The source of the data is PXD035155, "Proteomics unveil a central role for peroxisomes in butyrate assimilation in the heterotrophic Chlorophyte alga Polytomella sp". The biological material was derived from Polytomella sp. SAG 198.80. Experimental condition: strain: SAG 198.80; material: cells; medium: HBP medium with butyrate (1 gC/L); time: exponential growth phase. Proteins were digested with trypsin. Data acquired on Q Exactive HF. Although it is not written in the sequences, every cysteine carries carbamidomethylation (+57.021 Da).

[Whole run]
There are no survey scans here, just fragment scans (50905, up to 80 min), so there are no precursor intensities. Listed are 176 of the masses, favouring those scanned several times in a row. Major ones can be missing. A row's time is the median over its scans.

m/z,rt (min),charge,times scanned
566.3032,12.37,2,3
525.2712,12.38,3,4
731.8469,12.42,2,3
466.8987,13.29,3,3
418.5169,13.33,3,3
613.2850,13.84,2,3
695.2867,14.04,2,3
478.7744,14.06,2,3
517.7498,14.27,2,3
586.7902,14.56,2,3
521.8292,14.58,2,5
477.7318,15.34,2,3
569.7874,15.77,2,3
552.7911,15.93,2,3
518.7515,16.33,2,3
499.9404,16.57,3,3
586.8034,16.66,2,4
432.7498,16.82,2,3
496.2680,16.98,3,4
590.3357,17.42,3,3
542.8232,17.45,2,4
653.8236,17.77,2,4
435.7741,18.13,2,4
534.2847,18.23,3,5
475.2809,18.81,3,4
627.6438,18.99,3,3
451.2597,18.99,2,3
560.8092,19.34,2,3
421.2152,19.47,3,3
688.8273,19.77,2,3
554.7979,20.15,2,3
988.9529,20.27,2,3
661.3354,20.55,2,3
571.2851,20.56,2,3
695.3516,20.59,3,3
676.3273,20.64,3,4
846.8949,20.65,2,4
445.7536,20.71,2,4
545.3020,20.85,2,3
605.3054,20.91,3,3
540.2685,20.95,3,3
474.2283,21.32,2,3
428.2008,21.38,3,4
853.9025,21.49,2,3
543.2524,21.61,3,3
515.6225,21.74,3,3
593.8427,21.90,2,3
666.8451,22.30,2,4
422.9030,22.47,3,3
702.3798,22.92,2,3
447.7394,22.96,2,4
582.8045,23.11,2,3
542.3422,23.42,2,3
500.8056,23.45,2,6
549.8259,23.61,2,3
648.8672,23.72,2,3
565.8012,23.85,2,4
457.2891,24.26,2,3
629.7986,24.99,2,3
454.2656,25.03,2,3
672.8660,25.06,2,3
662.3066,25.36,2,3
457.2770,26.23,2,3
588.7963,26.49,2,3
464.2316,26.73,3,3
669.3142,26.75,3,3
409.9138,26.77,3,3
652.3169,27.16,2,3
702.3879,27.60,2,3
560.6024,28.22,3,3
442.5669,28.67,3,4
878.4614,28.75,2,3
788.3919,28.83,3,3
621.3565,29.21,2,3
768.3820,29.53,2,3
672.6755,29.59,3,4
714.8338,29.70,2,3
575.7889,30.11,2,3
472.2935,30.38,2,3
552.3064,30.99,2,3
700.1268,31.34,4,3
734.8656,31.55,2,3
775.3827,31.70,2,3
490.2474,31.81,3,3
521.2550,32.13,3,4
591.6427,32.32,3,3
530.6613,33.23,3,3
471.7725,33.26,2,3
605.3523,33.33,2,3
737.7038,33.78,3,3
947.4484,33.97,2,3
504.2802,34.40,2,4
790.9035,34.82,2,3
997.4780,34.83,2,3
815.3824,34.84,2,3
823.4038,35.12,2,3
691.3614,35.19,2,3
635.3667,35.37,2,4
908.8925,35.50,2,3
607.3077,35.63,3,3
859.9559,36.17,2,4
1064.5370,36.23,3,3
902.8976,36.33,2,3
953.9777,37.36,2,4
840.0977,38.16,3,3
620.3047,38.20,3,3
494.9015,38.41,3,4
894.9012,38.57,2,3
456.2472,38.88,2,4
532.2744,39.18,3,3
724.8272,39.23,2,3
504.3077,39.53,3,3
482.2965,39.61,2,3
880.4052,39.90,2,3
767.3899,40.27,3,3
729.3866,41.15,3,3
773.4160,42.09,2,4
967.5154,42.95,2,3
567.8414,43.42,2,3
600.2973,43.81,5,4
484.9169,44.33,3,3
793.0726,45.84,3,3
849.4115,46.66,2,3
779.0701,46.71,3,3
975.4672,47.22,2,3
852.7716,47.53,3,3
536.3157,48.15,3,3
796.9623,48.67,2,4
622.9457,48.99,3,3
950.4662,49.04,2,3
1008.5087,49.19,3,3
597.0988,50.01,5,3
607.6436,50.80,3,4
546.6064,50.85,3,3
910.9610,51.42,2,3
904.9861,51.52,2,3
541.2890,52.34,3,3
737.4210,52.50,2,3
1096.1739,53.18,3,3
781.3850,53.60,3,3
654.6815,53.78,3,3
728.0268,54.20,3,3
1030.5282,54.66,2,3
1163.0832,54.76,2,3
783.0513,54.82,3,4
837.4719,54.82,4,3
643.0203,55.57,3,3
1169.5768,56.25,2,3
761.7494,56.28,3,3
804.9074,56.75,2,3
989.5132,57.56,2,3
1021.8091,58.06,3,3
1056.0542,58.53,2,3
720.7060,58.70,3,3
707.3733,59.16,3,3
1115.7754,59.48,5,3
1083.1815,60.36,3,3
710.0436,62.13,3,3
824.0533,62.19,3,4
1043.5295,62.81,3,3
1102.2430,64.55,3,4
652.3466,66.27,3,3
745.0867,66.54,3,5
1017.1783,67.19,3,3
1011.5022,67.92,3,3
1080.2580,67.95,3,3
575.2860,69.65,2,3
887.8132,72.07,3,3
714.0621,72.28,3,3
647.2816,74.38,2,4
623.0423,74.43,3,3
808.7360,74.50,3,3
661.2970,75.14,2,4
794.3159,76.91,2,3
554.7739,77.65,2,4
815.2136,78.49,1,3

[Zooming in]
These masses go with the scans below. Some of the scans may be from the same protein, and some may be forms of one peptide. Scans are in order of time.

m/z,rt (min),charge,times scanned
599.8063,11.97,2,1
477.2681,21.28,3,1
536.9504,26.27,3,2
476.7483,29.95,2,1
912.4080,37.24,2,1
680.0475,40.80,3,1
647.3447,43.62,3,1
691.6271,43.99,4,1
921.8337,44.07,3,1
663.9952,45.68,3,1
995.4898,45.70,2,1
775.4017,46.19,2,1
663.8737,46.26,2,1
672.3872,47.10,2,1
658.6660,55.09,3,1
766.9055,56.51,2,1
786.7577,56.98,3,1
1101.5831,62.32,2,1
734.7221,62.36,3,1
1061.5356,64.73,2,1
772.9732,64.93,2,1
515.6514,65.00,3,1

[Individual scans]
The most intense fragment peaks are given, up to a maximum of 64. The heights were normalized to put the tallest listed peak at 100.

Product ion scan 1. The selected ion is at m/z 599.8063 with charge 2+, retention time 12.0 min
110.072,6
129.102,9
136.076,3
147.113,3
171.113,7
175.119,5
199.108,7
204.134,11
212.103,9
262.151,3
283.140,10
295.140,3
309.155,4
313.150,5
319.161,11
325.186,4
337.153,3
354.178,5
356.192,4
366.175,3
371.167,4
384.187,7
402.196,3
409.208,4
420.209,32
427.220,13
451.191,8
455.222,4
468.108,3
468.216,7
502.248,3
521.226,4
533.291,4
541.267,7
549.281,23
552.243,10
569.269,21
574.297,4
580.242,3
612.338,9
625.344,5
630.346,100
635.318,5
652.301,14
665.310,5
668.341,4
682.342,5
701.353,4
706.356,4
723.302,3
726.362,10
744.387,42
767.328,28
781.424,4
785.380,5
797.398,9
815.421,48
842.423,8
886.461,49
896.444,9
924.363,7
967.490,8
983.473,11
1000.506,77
Rank 1: TPNAANPITDGK, probability 75% / something else, probability 25%
Identified fragments:
- 147.113: y1
- 204.134: y2
- 319.161: y3
- 420.209: y4
- 533.291: y5
- 630.346: y6
- 744.387: y7
- 815.421: y8
- 886.461: y9
- 1000.506: y10
- 549.281: y11++
- 199.108: b2
- 313.150: b3
- 384.187: b4
- 455.222: b5
- 569.269: b6
- 129.102: y1-H2O
- 402.196: y4-H2O
- 612.338: y6-H2O
- 983.473: y10-NH3
- 295.140: b3-H2O
- 366.175: b4-H2O
- 552.243: b6-NH3
- 171.113: a2
- 356.192: a4
- 212.103: internal PN
- 283.140: internal PNA
- 325.186: internal NPI
- 354.178: internal PNAA
- 371.167: internal NAAN
- 427.220: internal PITD
- 468.216: internal PNAAN

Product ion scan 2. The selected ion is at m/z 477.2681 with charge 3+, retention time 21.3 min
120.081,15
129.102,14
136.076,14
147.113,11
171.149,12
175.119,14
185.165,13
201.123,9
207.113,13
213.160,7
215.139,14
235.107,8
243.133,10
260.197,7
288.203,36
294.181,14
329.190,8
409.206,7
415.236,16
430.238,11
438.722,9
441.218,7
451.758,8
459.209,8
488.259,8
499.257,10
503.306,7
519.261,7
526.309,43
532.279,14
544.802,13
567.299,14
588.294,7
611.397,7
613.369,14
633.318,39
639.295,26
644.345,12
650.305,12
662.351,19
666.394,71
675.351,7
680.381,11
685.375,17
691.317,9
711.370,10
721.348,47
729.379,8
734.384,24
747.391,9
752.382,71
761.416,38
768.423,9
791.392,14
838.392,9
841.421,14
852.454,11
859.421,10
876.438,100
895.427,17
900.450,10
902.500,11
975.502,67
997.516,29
Rank 1: IEVLVDKTDELR, probability 99%
Protein: Uncharacterized protein (PPAR00522_LOCUS7933, A0A7S0YE97, Polytomella parva)
Identified fragments:
- 175.119: y1
- 288.203: y2
- 532.279: y4
- 633.318: y5
- 761.416: y6
- 876.438: y7
- 438.722: y7++
- 975.502: y8
- 488.259: y8++
- 544.802: y9++
- 243.133: b2
- 859.421: y7-NH3
- 215.139: a2
- 459.209: internal TDEL

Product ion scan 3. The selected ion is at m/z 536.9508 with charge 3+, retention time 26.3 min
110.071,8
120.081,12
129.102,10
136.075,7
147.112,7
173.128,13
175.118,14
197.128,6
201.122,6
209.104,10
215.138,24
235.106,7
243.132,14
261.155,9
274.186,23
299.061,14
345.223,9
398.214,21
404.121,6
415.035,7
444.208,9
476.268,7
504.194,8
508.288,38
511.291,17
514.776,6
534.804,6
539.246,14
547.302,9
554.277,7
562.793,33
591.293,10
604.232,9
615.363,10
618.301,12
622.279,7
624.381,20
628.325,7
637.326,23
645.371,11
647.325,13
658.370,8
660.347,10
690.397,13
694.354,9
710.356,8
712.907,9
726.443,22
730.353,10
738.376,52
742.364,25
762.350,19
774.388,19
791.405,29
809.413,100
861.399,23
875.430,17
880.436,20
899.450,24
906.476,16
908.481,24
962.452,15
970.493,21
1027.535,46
Rank 1: ELLEPGCSVLLHNK, probability 99%
Protein: 26S proteasome regulatory subunit 4 homolog (PPAR00522_LOCUS17456, A0A7S0VBW3, Polytomella parva)
Identified fragments:
- 147.112: y1
- 261.155: y2
- 398.214: y3
- 511.291: y4
- 624.381: y5
- 1027.535: y9
- 562.793: y10++
- 243.132: b2
- 129.102: y1-H2O
- 554.277: y10-NH3++
- 215.138: a2
- 110.071: imm H

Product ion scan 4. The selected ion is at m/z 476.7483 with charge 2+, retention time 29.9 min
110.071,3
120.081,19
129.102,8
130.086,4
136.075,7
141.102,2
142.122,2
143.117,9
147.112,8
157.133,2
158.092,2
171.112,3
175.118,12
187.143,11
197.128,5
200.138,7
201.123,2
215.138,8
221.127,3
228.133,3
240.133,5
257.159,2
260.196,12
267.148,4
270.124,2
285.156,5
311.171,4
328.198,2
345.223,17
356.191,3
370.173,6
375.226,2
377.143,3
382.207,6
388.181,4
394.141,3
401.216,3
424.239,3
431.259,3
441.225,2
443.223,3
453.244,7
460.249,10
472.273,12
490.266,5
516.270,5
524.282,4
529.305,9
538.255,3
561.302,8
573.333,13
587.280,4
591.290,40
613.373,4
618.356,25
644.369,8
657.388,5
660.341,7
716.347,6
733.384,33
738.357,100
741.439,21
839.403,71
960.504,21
Rank 1: ITFMDAVR, probability 99%
Protein: J domain-containing protein (PPAR00522_LOCUS6317, A0A7S0YD63, Polytomella parva)
Identified fragments:
- 175.118: y1
- 345.223: y3
- 460.249: y4
- 591.290: y5
- 738.357: y6
- 839.403: y7
- 215.138: b2
- 158.092: y1-NH3
- 257.159: y2-NH3
- 328.198: y3-NH3
- 443.223: y4-NH3
- 197.128: b2-H2O
- 187.143: a2
- 143.117: internal AV-CO
- 171.112: internal AV
- 394.141: internal FMD
- 120.081: imm F
Further peaks fit a co-eluting peptide: SAASAILAPAAAAAAAK (3+), giving y1 147.112, b5 388.181, y5 431.259, y7 573.333, y8 644.369

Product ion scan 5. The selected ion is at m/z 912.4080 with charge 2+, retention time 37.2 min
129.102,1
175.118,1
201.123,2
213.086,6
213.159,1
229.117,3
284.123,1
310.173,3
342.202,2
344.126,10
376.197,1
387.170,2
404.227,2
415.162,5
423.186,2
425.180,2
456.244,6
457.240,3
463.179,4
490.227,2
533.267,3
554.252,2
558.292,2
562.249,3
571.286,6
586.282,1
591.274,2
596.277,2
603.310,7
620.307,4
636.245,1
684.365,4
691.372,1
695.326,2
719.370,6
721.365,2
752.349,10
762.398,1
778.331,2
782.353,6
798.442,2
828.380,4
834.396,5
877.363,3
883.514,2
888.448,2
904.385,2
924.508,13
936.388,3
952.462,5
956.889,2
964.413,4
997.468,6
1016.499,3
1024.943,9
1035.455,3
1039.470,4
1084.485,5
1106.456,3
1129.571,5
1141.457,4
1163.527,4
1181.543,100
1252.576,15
Rank 1: EVPDMAPSYDVSEWAK, probability 99%
Protein: Uncharacterized protein (PPAR00522_LOCUS418, A0A7S0UNZ0, Polytomella parva)
Identified fragments:
- 404.227: y3
- 533.267: y4
- 620.307: y5
- 719.370: y6
- 834.396: y7
- 997.468: y8
- 1084.485: y9
- 1181.543: y10
- 591.274: y10++
- 1252.576: y11
- 229.117: b2
- 129.102: y1-H2O
- 490.227: y8-H2O++
- 1163.527: y10-H2O
- 423.186: b4-H2O
- 201.123: a2
- 213.086: internal PD
- 344.126: internal PDM
- 387.170: internal MAPS
- 415.162: internal PDMA
- 463.179: internal PSYD
- 562.249: internal PSYDV

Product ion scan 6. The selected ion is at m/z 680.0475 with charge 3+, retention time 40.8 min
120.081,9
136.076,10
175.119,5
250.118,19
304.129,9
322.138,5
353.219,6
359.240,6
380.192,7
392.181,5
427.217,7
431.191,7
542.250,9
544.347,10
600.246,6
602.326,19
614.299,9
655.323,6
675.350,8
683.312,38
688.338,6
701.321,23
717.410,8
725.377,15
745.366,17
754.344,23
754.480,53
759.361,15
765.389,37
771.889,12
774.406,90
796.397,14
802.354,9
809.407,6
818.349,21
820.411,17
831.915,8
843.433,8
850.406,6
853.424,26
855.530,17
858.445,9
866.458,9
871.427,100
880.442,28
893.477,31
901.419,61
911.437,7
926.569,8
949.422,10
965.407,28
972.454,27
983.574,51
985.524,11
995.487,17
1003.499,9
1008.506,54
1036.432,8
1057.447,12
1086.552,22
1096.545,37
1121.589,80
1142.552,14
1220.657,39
Rank 1: IHEYASIGLAGATPIAALAAK, probability 90%
Protein: Succinate dehydrogenase [ubiquinone] cytochrome b small subunit (PPAR00522_LOCUS734, A0A7S0UJ94, Polytomella parva)
Identified fragments:
- 544.347: y6
- 754.480: y8
- 855.530: y9
- 926.569: y10
- 983.574: y11
- 380.192: b3
- 614.299: b5
- 701.321: b6
- 871.427: b8
- 683.312: b6-H2O
- 796.397: b7-H2O
- 853.424: b8-H2O
- 427.217: b8-H2O++
- 774.406: b16-H2O++
- 866.458: b18-H2O++
- 843.433: a8
- 304.129: internal YAS-H2O
- 322.138: internal YAS
- 353.219: internal PIAA
- 136.076: imm Y

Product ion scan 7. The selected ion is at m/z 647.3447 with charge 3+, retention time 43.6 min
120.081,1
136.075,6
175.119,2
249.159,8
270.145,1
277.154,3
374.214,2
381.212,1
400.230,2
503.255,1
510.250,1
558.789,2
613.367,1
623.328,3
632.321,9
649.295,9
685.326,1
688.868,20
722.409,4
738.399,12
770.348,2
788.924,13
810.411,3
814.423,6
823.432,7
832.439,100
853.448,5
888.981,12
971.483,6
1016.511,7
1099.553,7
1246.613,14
Rank 1: YLSTVLFQSLREEAQR, probability 99%
Protein: Cysteine synthase (A6XGU8, Polytomella parva)
Identified fragments:
- 175.119: y1
- 374.214: y3
- 503.255: y4
- 558.789: y9++
- 632.321: y10++
- 688.868: y11++
- 738.399: y12++
- 788.924: y13++
- 832.439: y14++
- 888.981: y15++
- 277.154: b2
- 971.483: y8-NH3
- 1099.553: y9-NH3
- 1246.613: y10-NH3
- 823.432: y14-H2O++
- 249.159: a2
- 120.081: imm F
- 136.075: imm Y

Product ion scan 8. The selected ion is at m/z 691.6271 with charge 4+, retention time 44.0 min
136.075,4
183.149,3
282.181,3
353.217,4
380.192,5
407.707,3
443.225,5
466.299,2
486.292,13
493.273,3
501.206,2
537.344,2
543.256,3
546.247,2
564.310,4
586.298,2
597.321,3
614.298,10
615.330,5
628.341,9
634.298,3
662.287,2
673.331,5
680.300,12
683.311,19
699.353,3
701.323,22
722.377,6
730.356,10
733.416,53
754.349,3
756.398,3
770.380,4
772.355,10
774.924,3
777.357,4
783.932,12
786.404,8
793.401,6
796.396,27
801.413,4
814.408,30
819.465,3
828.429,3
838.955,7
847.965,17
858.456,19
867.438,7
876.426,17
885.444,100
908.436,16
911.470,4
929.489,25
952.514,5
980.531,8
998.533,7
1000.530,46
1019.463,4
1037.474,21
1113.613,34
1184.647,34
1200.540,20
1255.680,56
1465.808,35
Rank 1: not identified

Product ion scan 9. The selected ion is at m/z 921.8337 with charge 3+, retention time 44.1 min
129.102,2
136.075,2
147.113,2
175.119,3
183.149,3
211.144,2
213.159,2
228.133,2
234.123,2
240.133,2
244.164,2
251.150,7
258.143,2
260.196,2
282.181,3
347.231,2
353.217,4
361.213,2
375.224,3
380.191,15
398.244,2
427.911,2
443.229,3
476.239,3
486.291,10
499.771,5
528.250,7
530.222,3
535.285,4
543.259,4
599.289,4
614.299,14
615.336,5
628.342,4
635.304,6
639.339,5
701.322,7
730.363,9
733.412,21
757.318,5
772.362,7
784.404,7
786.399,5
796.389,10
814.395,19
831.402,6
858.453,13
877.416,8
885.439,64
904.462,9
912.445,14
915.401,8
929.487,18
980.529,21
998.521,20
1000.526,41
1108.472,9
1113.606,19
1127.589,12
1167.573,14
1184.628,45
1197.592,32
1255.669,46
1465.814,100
Rank 1: not identified

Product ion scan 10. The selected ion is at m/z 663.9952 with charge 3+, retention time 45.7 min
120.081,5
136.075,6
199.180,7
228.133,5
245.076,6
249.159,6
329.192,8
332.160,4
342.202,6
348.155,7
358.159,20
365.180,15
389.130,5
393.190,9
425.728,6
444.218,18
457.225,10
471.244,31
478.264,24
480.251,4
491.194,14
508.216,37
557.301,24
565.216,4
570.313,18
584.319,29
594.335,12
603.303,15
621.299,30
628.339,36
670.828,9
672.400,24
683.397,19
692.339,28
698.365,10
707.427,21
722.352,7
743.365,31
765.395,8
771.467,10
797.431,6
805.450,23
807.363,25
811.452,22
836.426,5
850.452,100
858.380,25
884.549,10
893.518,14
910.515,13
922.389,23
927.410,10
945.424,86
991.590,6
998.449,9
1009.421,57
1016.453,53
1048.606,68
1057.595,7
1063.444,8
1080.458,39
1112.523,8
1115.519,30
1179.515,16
Rank 1: ILDEIVQVASDDAIDM[Oxidation]AR, probability 99%
Protein: Cysteine synthase (A6XGU8, Polytomella parva)
Identified fragments:
- 393.190: y3
- 508.216: y4
- 621.299: y5
- 692.339: y6
- 807.363: y7
- 922.389: y8
- 1009.421: y9
- 1080.458: y10
- 1179.515: y11
- 342.202: b3
- 471.244: b4
- 683.397: b6
- 811.452: b7
- 910.515: b8
- 329.192: y3-CH4SO
- 444.218: y4-CH4SO
- 491.194: y4-NH3
- 557.301: y5-CH4SO
- 628.339: y6-CH4SO
- 743.365: y7-CH4SO
- 945.424: y9-CH4SO
- 1016.453: y10-CH4SO
- 199.180: a2
- 358.159: internal LDE
- 389.130: internal ASDD
- 457.225: internal DEIV

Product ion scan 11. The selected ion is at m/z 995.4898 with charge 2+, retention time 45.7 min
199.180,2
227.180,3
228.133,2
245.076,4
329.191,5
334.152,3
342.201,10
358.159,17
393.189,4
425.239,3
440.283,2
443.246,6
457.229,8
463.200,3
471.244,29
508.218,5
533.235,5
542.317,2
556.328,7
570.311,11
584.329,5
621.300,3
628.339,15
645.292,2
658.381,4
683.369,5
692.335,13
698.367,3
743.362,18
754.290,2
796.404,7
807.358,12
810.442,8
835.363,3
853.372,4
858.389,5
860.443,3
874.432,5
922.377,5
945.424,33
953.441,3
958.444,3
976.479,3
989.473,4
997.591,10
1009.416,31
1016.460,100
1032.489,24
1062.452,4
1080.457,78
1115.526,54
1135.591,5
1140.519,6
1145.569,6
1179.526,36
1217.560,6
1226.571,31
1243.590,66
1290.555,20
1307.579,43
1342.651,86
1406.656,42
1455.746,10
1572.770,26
Same neutral mass as scan 10, at another charge and at about the same time. Recurring here: scan 10's y4, y5, y6, y7, y8, y9, y10 and y11.
Rank 1: ILDEIVQVASDDAIDM[Oxidation]AR, probability 99%
Protein: Cysteine synthase (A6XGU8, Polytomella parva)
Identified fragments:
- 393.189: y3
- 508.218: y4
- 621.300: y5
- 692.335: y6
- 807.358: y7
- 922.377: y8
- 1009.416: y9
- 1080.457: y10
- 1179.526: y11
- 1307.579: y12
- 1406.656: y13
- 342.201: b3
- 471.244: b4
- 584.329: b5
- 329.191: y3-CH4SO
- 628.339: y6-CH4SO
- 743.362: y7-CH4SO
- 858.389: y8-CH4SO
- 945.424: y9-CH4SO
- 1016.460: y10-CH4SO
- 1062.452: y10-H2O
- 1115.526: y11-CH4SO
- 1243.590: y12-CH4SO
- 1290.555: y12-NH3
- 645.292: y12-H2O++
- 1342.651: y13-CH4SO
- 1455.746: y14-CH4SO
- 199.180: a2
- 443.246: a4
- 556.328: a5
- 358.159: internal LDE
- 440.283: internal IVQV
- 457.229: internal DEIV

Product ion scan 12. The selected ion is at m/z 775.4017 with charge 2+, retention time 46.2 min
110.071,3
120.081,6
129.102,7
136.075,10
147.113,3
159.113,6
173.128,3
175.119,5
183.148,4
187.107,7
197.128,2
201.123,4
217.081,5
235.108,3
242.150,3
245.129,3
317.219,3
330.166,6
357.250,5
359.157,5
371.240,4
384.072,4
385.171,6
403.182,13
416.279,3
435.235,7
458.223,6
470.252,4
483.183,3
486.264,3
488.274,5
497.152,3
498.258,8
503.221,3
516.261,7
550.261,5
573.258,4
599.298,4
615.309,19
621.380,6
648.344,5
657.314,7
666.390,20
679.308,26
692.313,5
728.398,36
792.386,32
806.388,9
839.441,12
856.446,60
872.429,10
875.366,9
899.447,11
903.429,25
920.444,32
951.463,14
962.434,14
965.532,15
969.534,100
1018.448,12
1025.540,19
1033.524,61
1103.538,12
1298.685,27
Rank 1: SVTDILQIEDM[Oxidation]LR as its M+1 isotope, probability 99%
Protein: Uncharacterized protein (PPAR00522_LOCUS418, A0A7S0UNZ0, Polytomella parva)
Identified fragments:
- 175.119: y1
- 435.235: y3
- 550.261: y4
- 679.308: y5
- 792.386: y6
- 920.444: y7
- 1033.524: y8
- 187.107: b2
- 403.182: b4
- 516.261: b5
- 371.240: y3-CH4SO
- 486.264: y4-CH4SO
- 615.309: y5-CH4SO
- 856.446: y7-CH4SO
- 903.429: y7-NH3
- 969.534: y8-CH4SO
- 1298.685: y11-CH4SO
- 385.171: b4-H2O
- 498.258: b5-H2O
- 159.113: a2
- 330.166: internal TDI

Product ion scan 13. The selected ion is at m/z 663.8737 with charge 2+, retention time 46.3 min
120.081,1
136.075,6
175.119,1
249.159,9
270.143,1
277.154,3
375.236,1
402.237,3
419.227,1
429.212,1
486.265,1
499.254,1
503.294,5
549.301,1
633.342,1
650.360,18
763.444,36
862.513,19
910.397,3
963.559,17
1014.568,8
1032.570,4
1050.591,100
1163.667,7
Rank 1: YLSTVLFQSLR, probability 99%
Protein: Cysteine synthase (A6XGU8, Polytomella parva)
Identified fragments:
- 175.119: y1
- 375.236: y3
- 503.294: y4
- 650.360: y5
- 763.444: y6
- 862.513: y7
- 963.559: y8
- 1050.591: y9
- 1163.667: y10
- 277.154: b2
- 486.265: y4-NH3
- 249.159: a2
- 120.081: imm F
- 136.075: imm Y

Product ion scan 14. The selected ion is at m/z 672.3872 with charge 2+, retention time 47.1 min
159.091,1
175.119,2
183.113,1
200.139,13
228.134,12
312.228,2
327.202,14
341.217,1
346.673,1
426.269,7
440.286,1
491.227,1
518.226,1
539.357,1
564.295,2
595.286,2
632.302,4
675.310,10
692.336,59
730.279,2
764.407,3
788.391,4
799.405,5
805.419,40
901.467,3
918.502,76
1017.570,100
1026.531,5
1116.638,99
Rank 1: NIVVILPSFGER, probability 99%
Protein: Cysteine synthase (A6XGU8, Polytomella parva)
Identified fragments:
- 175.119: y1
- 595.286: y5
- 692.336: y6
- 346.673: y6++
- 805.419: y7
- 918.502: y8
- 1017.570: y9
- 1116.638: y10
- 228.134: b2
- 327.202: b3
- 426.269: b4
- 539.357: b5
- 491.227: y4-NH3
- 675.310: y6-NH3
- 788.391: y7-NH3
- 200.139: a2
- 312.228: internal IVV
- 518.226: internal PSFGE

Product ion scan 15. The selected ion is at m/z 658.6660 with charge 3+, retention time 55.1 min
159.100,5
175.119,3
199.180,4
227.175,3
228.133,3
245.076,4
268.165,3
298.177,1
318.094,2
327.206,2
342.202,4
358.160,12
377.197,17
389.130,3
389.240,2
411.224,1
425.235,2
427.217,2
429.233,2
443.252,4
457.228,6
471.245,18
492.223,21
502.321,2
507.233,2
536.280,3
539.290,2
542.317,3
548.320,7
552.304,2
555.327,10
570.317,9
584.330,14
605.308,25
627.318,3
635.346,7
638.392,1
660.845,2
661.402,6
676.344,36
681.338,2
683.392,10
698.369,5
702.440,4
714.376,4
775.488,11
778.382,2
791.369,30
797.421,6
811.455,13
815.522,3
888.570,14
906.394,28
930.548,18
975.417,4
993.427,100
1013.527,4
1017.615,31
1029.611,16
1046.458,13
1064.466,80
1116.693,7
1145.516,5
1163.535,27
Relative to scan 10, the neutral mass is about 15.99 Da lighter. Shared peaks include that scan's b3, b4, b6 and b7. Shifted by that mass: that scan's y3 to 377.197, y4 to 492.223, y5 to 605.308, y6 to 676.344, y7 to 791.369.
Rank 1: ILDEIVQVASDDAIDMAR, probability 99%
Protein: Cysteine synthase (A6XGU8, Polytomella parva)
Identified fragments:
- 175.119: y1
- 377.197: y3
- 492.223: y4
- 605.308: y5
- 676.344: y6
- 791.369: y7
- 906.394: y8
- 993.427: y9
- 1064.466: y10
- 1163.535: y11
- 227.175: b2
- 342.202: b3
- 471.245: b4
- 584.330: b5
- 683.392: b6
- 811.455: b7
- 975.417: y9-H2O
- 1046.458: y10-H2O
- 1145.516: y11-H2O
- 199.180: a2
- 443.252: a4
- 228.133: internal VQ
- 245.076: internal DE
- 318.094: internal SDD
- 358.160: internal LDE
- 389.130: internal ASDD
- 457.228: internal DEIV

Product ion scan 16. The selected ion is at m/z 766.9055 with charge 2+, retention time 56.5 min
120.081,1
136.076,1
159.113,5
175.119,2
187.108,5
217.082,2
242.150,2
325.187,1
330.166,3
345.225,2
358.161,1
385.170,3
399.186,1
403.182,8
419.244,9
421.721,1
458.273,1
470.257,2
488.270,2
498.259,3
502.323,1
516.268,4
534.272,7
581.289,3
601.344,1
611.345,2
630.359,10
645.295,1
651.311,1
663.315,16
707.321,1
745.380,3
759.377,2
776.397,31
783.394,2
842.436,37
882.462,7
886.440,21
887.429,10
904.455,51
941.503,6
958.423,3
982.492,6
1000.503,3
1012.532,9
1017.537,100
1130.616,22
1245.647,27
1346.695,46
Rank 1: SVTDILQIEDMLR, probability 99%
Protein: Uncharacterized protein (PPAR00522_LOCUS418, A0A7S0UNZ0, Polytomella parva)
Identified fragments:
- 175.119: y1
- 419.244: y3
- 534.272: y4
- 663.315: y5
- 776.397: y6
- 904.455: y7
- 1017.537: y8
- 1130.616: y9
- 1245.647: y10
- 1346.695: y11
- 187.108: b2
- 403.182: b4
- 516.268: b5
- 645.295: y5-H2O
- 759.377: y6-NH3
- 886.440: y7-H2O
- 887.429: y7-NH3
- 1000.503: y8-NH3
- 385.170: b4-H2O
- 498.259: b5-H2O
- 611.345: b6-H2O
- 159.113: a2
- 488.270: a5
- 217.082: internal TD
- 242.150: internal LQ
- 330.166: internal TDI
- 358.161: internal IED

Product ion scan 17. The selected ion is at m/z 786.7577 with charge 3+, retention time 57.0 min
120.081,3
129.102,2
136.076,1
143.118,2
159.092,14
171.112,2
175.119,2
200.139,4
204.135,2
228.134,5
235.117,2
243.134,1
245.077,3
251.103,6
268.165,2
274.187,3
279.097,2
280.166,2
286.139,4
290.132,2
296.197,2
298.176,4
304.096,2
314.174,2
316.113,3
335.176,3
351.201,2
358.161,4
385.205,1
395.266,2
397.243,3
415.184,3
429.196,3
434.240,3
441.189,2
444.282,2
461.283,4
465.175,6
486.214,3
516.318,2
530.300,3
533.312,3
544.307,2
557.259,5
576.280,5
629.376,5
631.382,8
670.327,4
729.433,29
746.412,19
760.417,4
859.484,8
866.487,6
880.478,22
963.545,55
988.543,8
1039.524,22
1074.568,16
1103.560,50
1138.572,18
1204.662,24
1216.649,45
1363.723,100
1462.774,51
Rank 1: VADELAPSIVFIDEIDAVGTKR, probability 99%
Protein: 26S proteasome regulatory subunit 4 homolog (PPAR00522_LOCUS17456, A0A7S0VBW3, Polytomella parva)
Identified fragments:
- 175.119: y1
- 461.283: y4
- 631.382: y6
- 746.412: y7
- 859.484: y8
- 988.543: y9
- 1103.560: y10
- 1216.649: y11
- 1363.723: y12
- 1462.774: y13
- 880.478: y16++
- 171.112: b2
- 286.139: b3
- 415.184: b4
- 963.545: y18-H2O++
- 143.118: a2
- 228.134: internal AVG
- 243.134: internal EL
- 245.077: internal DE
- 280.166: internal PSI-H2O
- 298.176: internal PSI
- 316.113: internal ADE
- 358.161: internal DEL
- 397.243: internal PSIV
- 429.196: internal ADEL
- 544.307: internal PSIVF
- 120.081: imm F

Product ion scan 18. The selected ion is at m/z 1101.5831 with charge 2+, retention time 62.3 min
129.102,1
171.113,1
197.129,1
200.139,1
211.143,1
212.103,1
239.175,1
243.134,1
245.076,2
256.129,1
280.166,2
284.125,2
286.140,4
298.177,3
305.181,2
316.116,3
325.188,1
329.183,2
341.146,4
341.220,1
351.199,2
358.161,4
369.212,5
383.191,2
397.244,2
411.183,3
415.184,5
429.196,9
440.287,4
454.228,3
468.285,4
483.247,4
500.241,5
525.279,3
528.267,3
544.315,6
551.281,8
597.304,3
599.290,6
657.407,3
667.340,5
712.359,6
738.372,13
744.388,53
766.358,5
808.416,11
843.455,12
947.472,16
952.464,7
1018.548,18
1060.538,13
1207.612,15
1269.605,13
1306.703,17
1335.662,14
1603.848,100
Compared with scan 17, this peptide measures about 156.10 Da lighter. Recurring here: that scan's b2, b3 and b4. Moved by the same mass: scan 17's y4 to 305.181 (y3 here), y10 to 947.472 (y9 here), y11 to 1060.538 (y10 here), y12 to 1207.612 (y11 here), y13 to 1306.703 (y12 here).
Rank 1: VADELAPSIVFIDEIDAVGTK, probability 99%
Protein: 26S proteasome regulatory subunit 4 homolog (PPAR00522_LOCUS17456, A0A7S0VBW3, Polytomella parva)
Identified fragments:
- 305.181: y3
- 947.472: y9
- 1060.538: y10
- 1207.612: y11
- 1306.703: y12
- 1603.848: y15
- 171.113: b2
- 286.140: b3
- 415.184: b4
- 528.267: b5
- 129.102: y1-H2O
- 243.134: internal EL
- 245.076: internal DE
- 256.129: internal APS
- 280.166: internal PSI-H2O
- 298.177: internal PSI
- 316.116: internal ADE
- 329.183: internal AVGT
- 358.161: internal DEL
- 369.212: internal LAPS
- 397.244: internal PSIV
- 429.196: internal ADEL
- 544.315: internal PSIVF

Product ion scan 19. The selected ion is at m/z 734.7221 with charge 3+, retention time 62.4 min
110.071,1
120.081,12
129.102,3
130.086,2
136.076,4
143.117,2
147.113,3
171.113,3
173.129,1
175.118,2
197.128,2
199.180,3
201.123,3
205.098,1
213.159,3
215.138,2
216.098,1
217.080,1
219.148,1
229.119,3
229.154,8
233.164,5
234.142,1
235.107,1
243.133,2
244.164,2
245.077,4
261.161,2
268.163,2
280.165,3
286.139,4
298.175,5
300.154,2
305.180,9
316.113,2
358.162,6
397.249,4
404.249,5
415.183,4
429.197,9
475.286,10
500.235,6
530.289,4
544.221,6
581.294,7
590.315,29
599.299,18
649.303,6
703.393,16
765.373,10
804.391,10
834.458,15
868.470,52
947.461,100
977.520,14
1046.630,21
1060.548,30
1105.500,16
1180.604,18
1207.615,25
The same neutral mass as scan 18, in a different charge state and at about the same time. The peaks in common include that scan's b2, b3, b4, y3, y9, y10 and y11.
Rank 1: VADELAPSIVFIDEIDAVGTK, probability 99%
Protein: 26S proteasome regulatory subunit 4 homolog (PPAR00522_LOCUS17456, A0A7S0VBW3, Polytomella parva)
Identified fragments:
- 147.113: y1
- 305.180: y3
- 404.249: y4
- 475.286: y5
- 590.315: y6
- 703.393: y7
- 947.461: y9
- 1060.548: y10
- 1207.615: y11
- 171.113: b2
- 286.139: b3
- 415.183: b4
- 599.299: b6
- 129.102: y1-H2O
- 130.086: y1-NH3
- 581.294: b6-H2O
- 765.373: b8-H2O
- 977.520: b10-H2O
- 143.117: a2
- 173.129: internal SI-CO
- 201.123: internal SI
- 213.159: internal IV
- 215.138: internal EL-CO
- 217.080: internal DE-CO
- 229.119: internal ID
- 233.164: internal FI-CO
- 243.133: internal EL
- 245.077: internal DE
- 261.161: internal FI
- 280.165: internal PSI-H2O
- 298.175: internal PSI
- 300.154: internal IDA
- 316.113: internal ADE
- 358.162: internal DEL
- 429.197: internal ADEL
- 120.081: imm F

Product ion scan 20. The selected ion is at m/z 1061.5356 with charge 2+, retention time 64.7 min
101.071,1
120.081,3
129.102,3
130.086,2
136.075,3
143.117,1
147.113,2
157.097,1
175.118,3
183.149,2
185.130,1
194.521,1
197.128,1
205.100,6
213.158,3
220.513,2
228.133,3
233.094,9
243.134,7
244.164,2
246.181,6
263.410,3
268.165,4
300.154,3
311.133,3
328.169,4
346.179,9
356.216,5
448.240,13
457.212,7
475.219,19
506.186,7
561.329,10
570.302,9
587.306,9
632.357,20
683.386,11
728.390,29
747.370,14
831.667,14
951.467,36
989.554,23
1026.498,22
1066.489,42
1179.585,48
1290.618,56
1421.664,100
Rank 1: TMLELLNQLDGFDAISDVK, probability 99%
Protein: 26S proteasome regulatory subunit 4 homolog (PPAR00522_LOCUS17456, A0A7S0VBW3, Polytomella parva)
Identified fragments:
- 147.113: y1
- 246.181: y2
- 448.240: y4
- 561.329: y5
- 632.357: y6
- 951.467: y9
- 1066.489: y10
- 1179.585: y11
- 1421.664: y13
- 233.094: b2
- 346.179: b3
- 475.219: b4
- 129.102: y1-H2O
- 130.086: y1-NH3
- 1290.618: y12-NH3
- 328.169: b3-H2O
- 457.212: b4-H2O
- 570.302: b5-H2O
- 683.386: b6-H2O
- 205.100: a2
- 185.130: internal AI
- 228.133: internal LN
- 243.134: internal LE
- 300.154: internal DAI
- 356.216: internal LEL
- 101.071: imm Q
- 120.081: imm F

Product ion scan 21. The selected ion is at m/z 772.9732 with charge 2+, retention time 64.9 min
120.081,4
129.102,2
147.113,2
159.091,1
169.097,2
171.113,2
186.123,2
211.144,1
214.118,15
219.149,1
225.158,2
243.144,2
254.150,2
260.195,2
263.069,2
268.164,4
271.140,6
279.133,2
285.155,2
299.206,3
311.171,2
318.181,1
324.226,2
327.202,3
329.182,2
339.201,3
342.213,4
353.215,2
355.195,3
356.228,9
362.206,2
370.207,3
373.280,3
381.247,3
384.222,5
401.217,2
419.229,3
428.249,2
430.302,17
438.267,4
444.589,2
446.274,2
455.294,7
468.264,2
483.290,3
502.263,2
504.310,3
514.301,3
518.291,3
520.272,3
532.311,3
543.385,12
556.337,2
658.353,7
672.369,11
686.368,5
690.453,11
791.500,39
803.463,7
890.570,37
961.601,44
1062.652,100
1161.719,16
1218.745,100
Rank 1: GGVLGVTAVTFLGLLK, probability 99%
Protein: Succinate dehydrogenase [ubiquinone] cytochrome b small subunit (PPAR00522_LOCUS734, A0A7S0UJ94, Polytomella parva)
Identified fragments:
- 147.113: y1
- 260.195: y2
- 373.280: y3
- 430.302: y4
- 543.385: y5
- 690.453: y6
- 791.500: y7
- 890.570: y8
- 961.601: y9
- 1062.652: y10
- 1161.719: y11
- 1218.745: y12
- 214.118: b3
- 327.202: b4
- 384.222: b5
- 483.290: b6
- 129.102: y1-H2O
- 186.123: a3
- 299.206: a4
- 356.228: a5
- 455.294: a6
- 171.113: internal LG
- 318.181: internal FLG
- 329.182: internal GVTA
- 362.206: internal TFL
- 419.229: internal AVTF
- 120.081: imm F

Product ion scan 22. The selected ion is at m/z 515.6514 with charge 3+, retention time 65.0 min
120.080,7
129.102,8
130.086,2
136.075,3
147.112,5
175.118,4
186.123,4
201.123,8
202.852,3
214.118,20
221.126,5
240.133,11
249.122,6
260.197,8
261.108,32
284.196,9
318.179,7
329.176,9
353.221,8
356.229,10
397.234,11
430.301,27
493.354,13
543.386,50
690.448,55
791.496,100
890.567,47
The same neutral mass as scan 21, at another charge and at about the same time. The peaks in common include scan 21's b3, y1, y2, y4, y5, y6, y7 and y8.
Rank 1: GGVLGVTAVTFLGLLK, probability 99%
Protein: Succinate dehydrogenase [ubiquinone] cytochrome b small subunit (PPAR00522_LOCUS734, A0A7S0UJ94, Polytomella parva)
Identified fragments:
- 147.112: y1
- 260.197: y2
- 430.301: y4
- 543.386: y5
- 690.448: y6
- 791.496: y7
- 890.567: y8
- 214.118: b3
- 129.102: y1-H2O
- 130.086: y1-NH3
- 186.123: a3
- 201.123: internal VT
- 221.126: internal TF-CO
- 249.122: internal TF
- 284.196: internal LGL
- 318.179: internal FLG
- 120.080: imm F

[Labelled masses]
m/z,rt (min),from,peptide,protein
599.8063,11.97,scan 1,TPNAANPITDGK (uncertain),-
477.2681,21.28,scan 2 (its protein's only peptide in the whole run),IEVLVDKTDELR,Uncharacterized protein (A0A7S0YE97) (rests on one peptide)
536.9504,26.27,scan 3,ELLEPGCSVLLHNK,26S proteasome regulatory subunit 4 homolog (A0A7S0VBW3)
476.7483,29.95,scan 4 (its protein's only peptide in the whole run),ITFMDAVR,J domain-containing protein (A0A7S0YD63) (rests on one peptide)
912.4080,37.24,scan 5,EVPDMAPSYDVSEWAK,Uncharacterized protein (A0A7S0UNZ0)
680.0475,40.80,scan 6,IHEYASIGLAGATPIAALAAK,Succinate dehydrogenase [ubiquinone] cytochrome b small subunit (A0A7S0UJ94)
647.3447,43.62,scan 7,YLSTVLFQSLREEAQR,Cysteine synthase (A6XGU8)
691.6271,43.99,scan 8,unknown,-
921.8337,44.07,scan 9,unknown,-
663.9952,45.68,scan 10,ILDEIVQVASDDAIDM[Oxidation]AR,Cysteine synthase (A6XGU8)
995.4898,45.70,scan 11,ILDEIVQVASDDAIDM[Oxidation]AR,Cysteine synthase (A6XGU8)
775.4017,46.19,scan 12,SVTDILQIEDM[Oxidation]LR as its M+1 isotope,Uncharacterized protein (A0A7S0UNZ0)
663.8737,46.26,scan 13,YLSTVLFQSLR,Cysteine synthase (A6XGU8)
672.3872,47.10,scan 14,NIVVILPSFGER,Cysteine synthase (A6XGU8)
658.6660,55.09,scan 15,ILDEIVQVASDDAIDMAR,Cysteine synthase (A6XGU8)
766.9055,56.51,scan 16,SVTDILQIEDMLR,Uncharacterized protein (A0A7S0UNZ0)
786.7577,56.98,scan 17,VADELAPSIVFIDEIDAVGTKR,26S proteasome regulatory subunit 4 homolog (A0A7S0VBW3)
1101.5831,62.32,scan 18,VADELAPSIVFIDEIDAVGTK,26S proteasome regulatory subunit 4 homolog (A0A7S0VBW3)
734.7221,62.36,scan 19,VADELAPSIVFIDEIDAVGTK,26S proteasome regulatory subunit 4 homolog (A0A7S0VBW3)
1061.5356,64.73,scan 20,TMLELLNQLDGFDAISDVK,26S proteasome regulatory subunit 4 homolog (A0A7S0VBW3)
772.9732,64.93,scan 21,GGVLGVTAVTFLGLLK,Succinate dehydrogenase [ubiquinone] cytochrome b small subunit (A0A7S0UJ94)
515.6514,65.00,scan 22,GGVLGVTAVTFLGLLK,Succinate dehydrogenase [ubiquinone] cytochrome b small subunit (A0A7S0UJ94)

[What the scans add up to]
- Scans 3, 17, 18, 19 and 20: 4 peptides of 26S proteasome regulatory subunit 4 homolog (PPAR00522_LOCUS17456, A0A7S0VBW3, Polytomella parva). These scans cover residues 145-158, 276-297 and 311-329 of its 443 residues.
- Scans 5, 12 and 16: 2 peptides of Uncharacterized protein (PPAR00522_LOCUS418, A0A7S0UNZ0, Polytomella parva). These scans cover residues 92-104 and 382-397 of its 578 residues.
- Scans 6, 21 and 22: 2 peptides of Succinate dehydrogenase [ubiquinone] cytochrome b small subunit (PPAR00522_LOCUS734, A0A7S0UJ94, Polytomella parva). These scans cover residues 21-41 and 83-98 of its 120 residues.
- Scans 7, 10, 11, 13, 14 and 15: 4 peptides of Cysteine synthase (A6XGU8, Polytomella parva). These scans cover residues 13-30 and 64-91 of its 96 residues.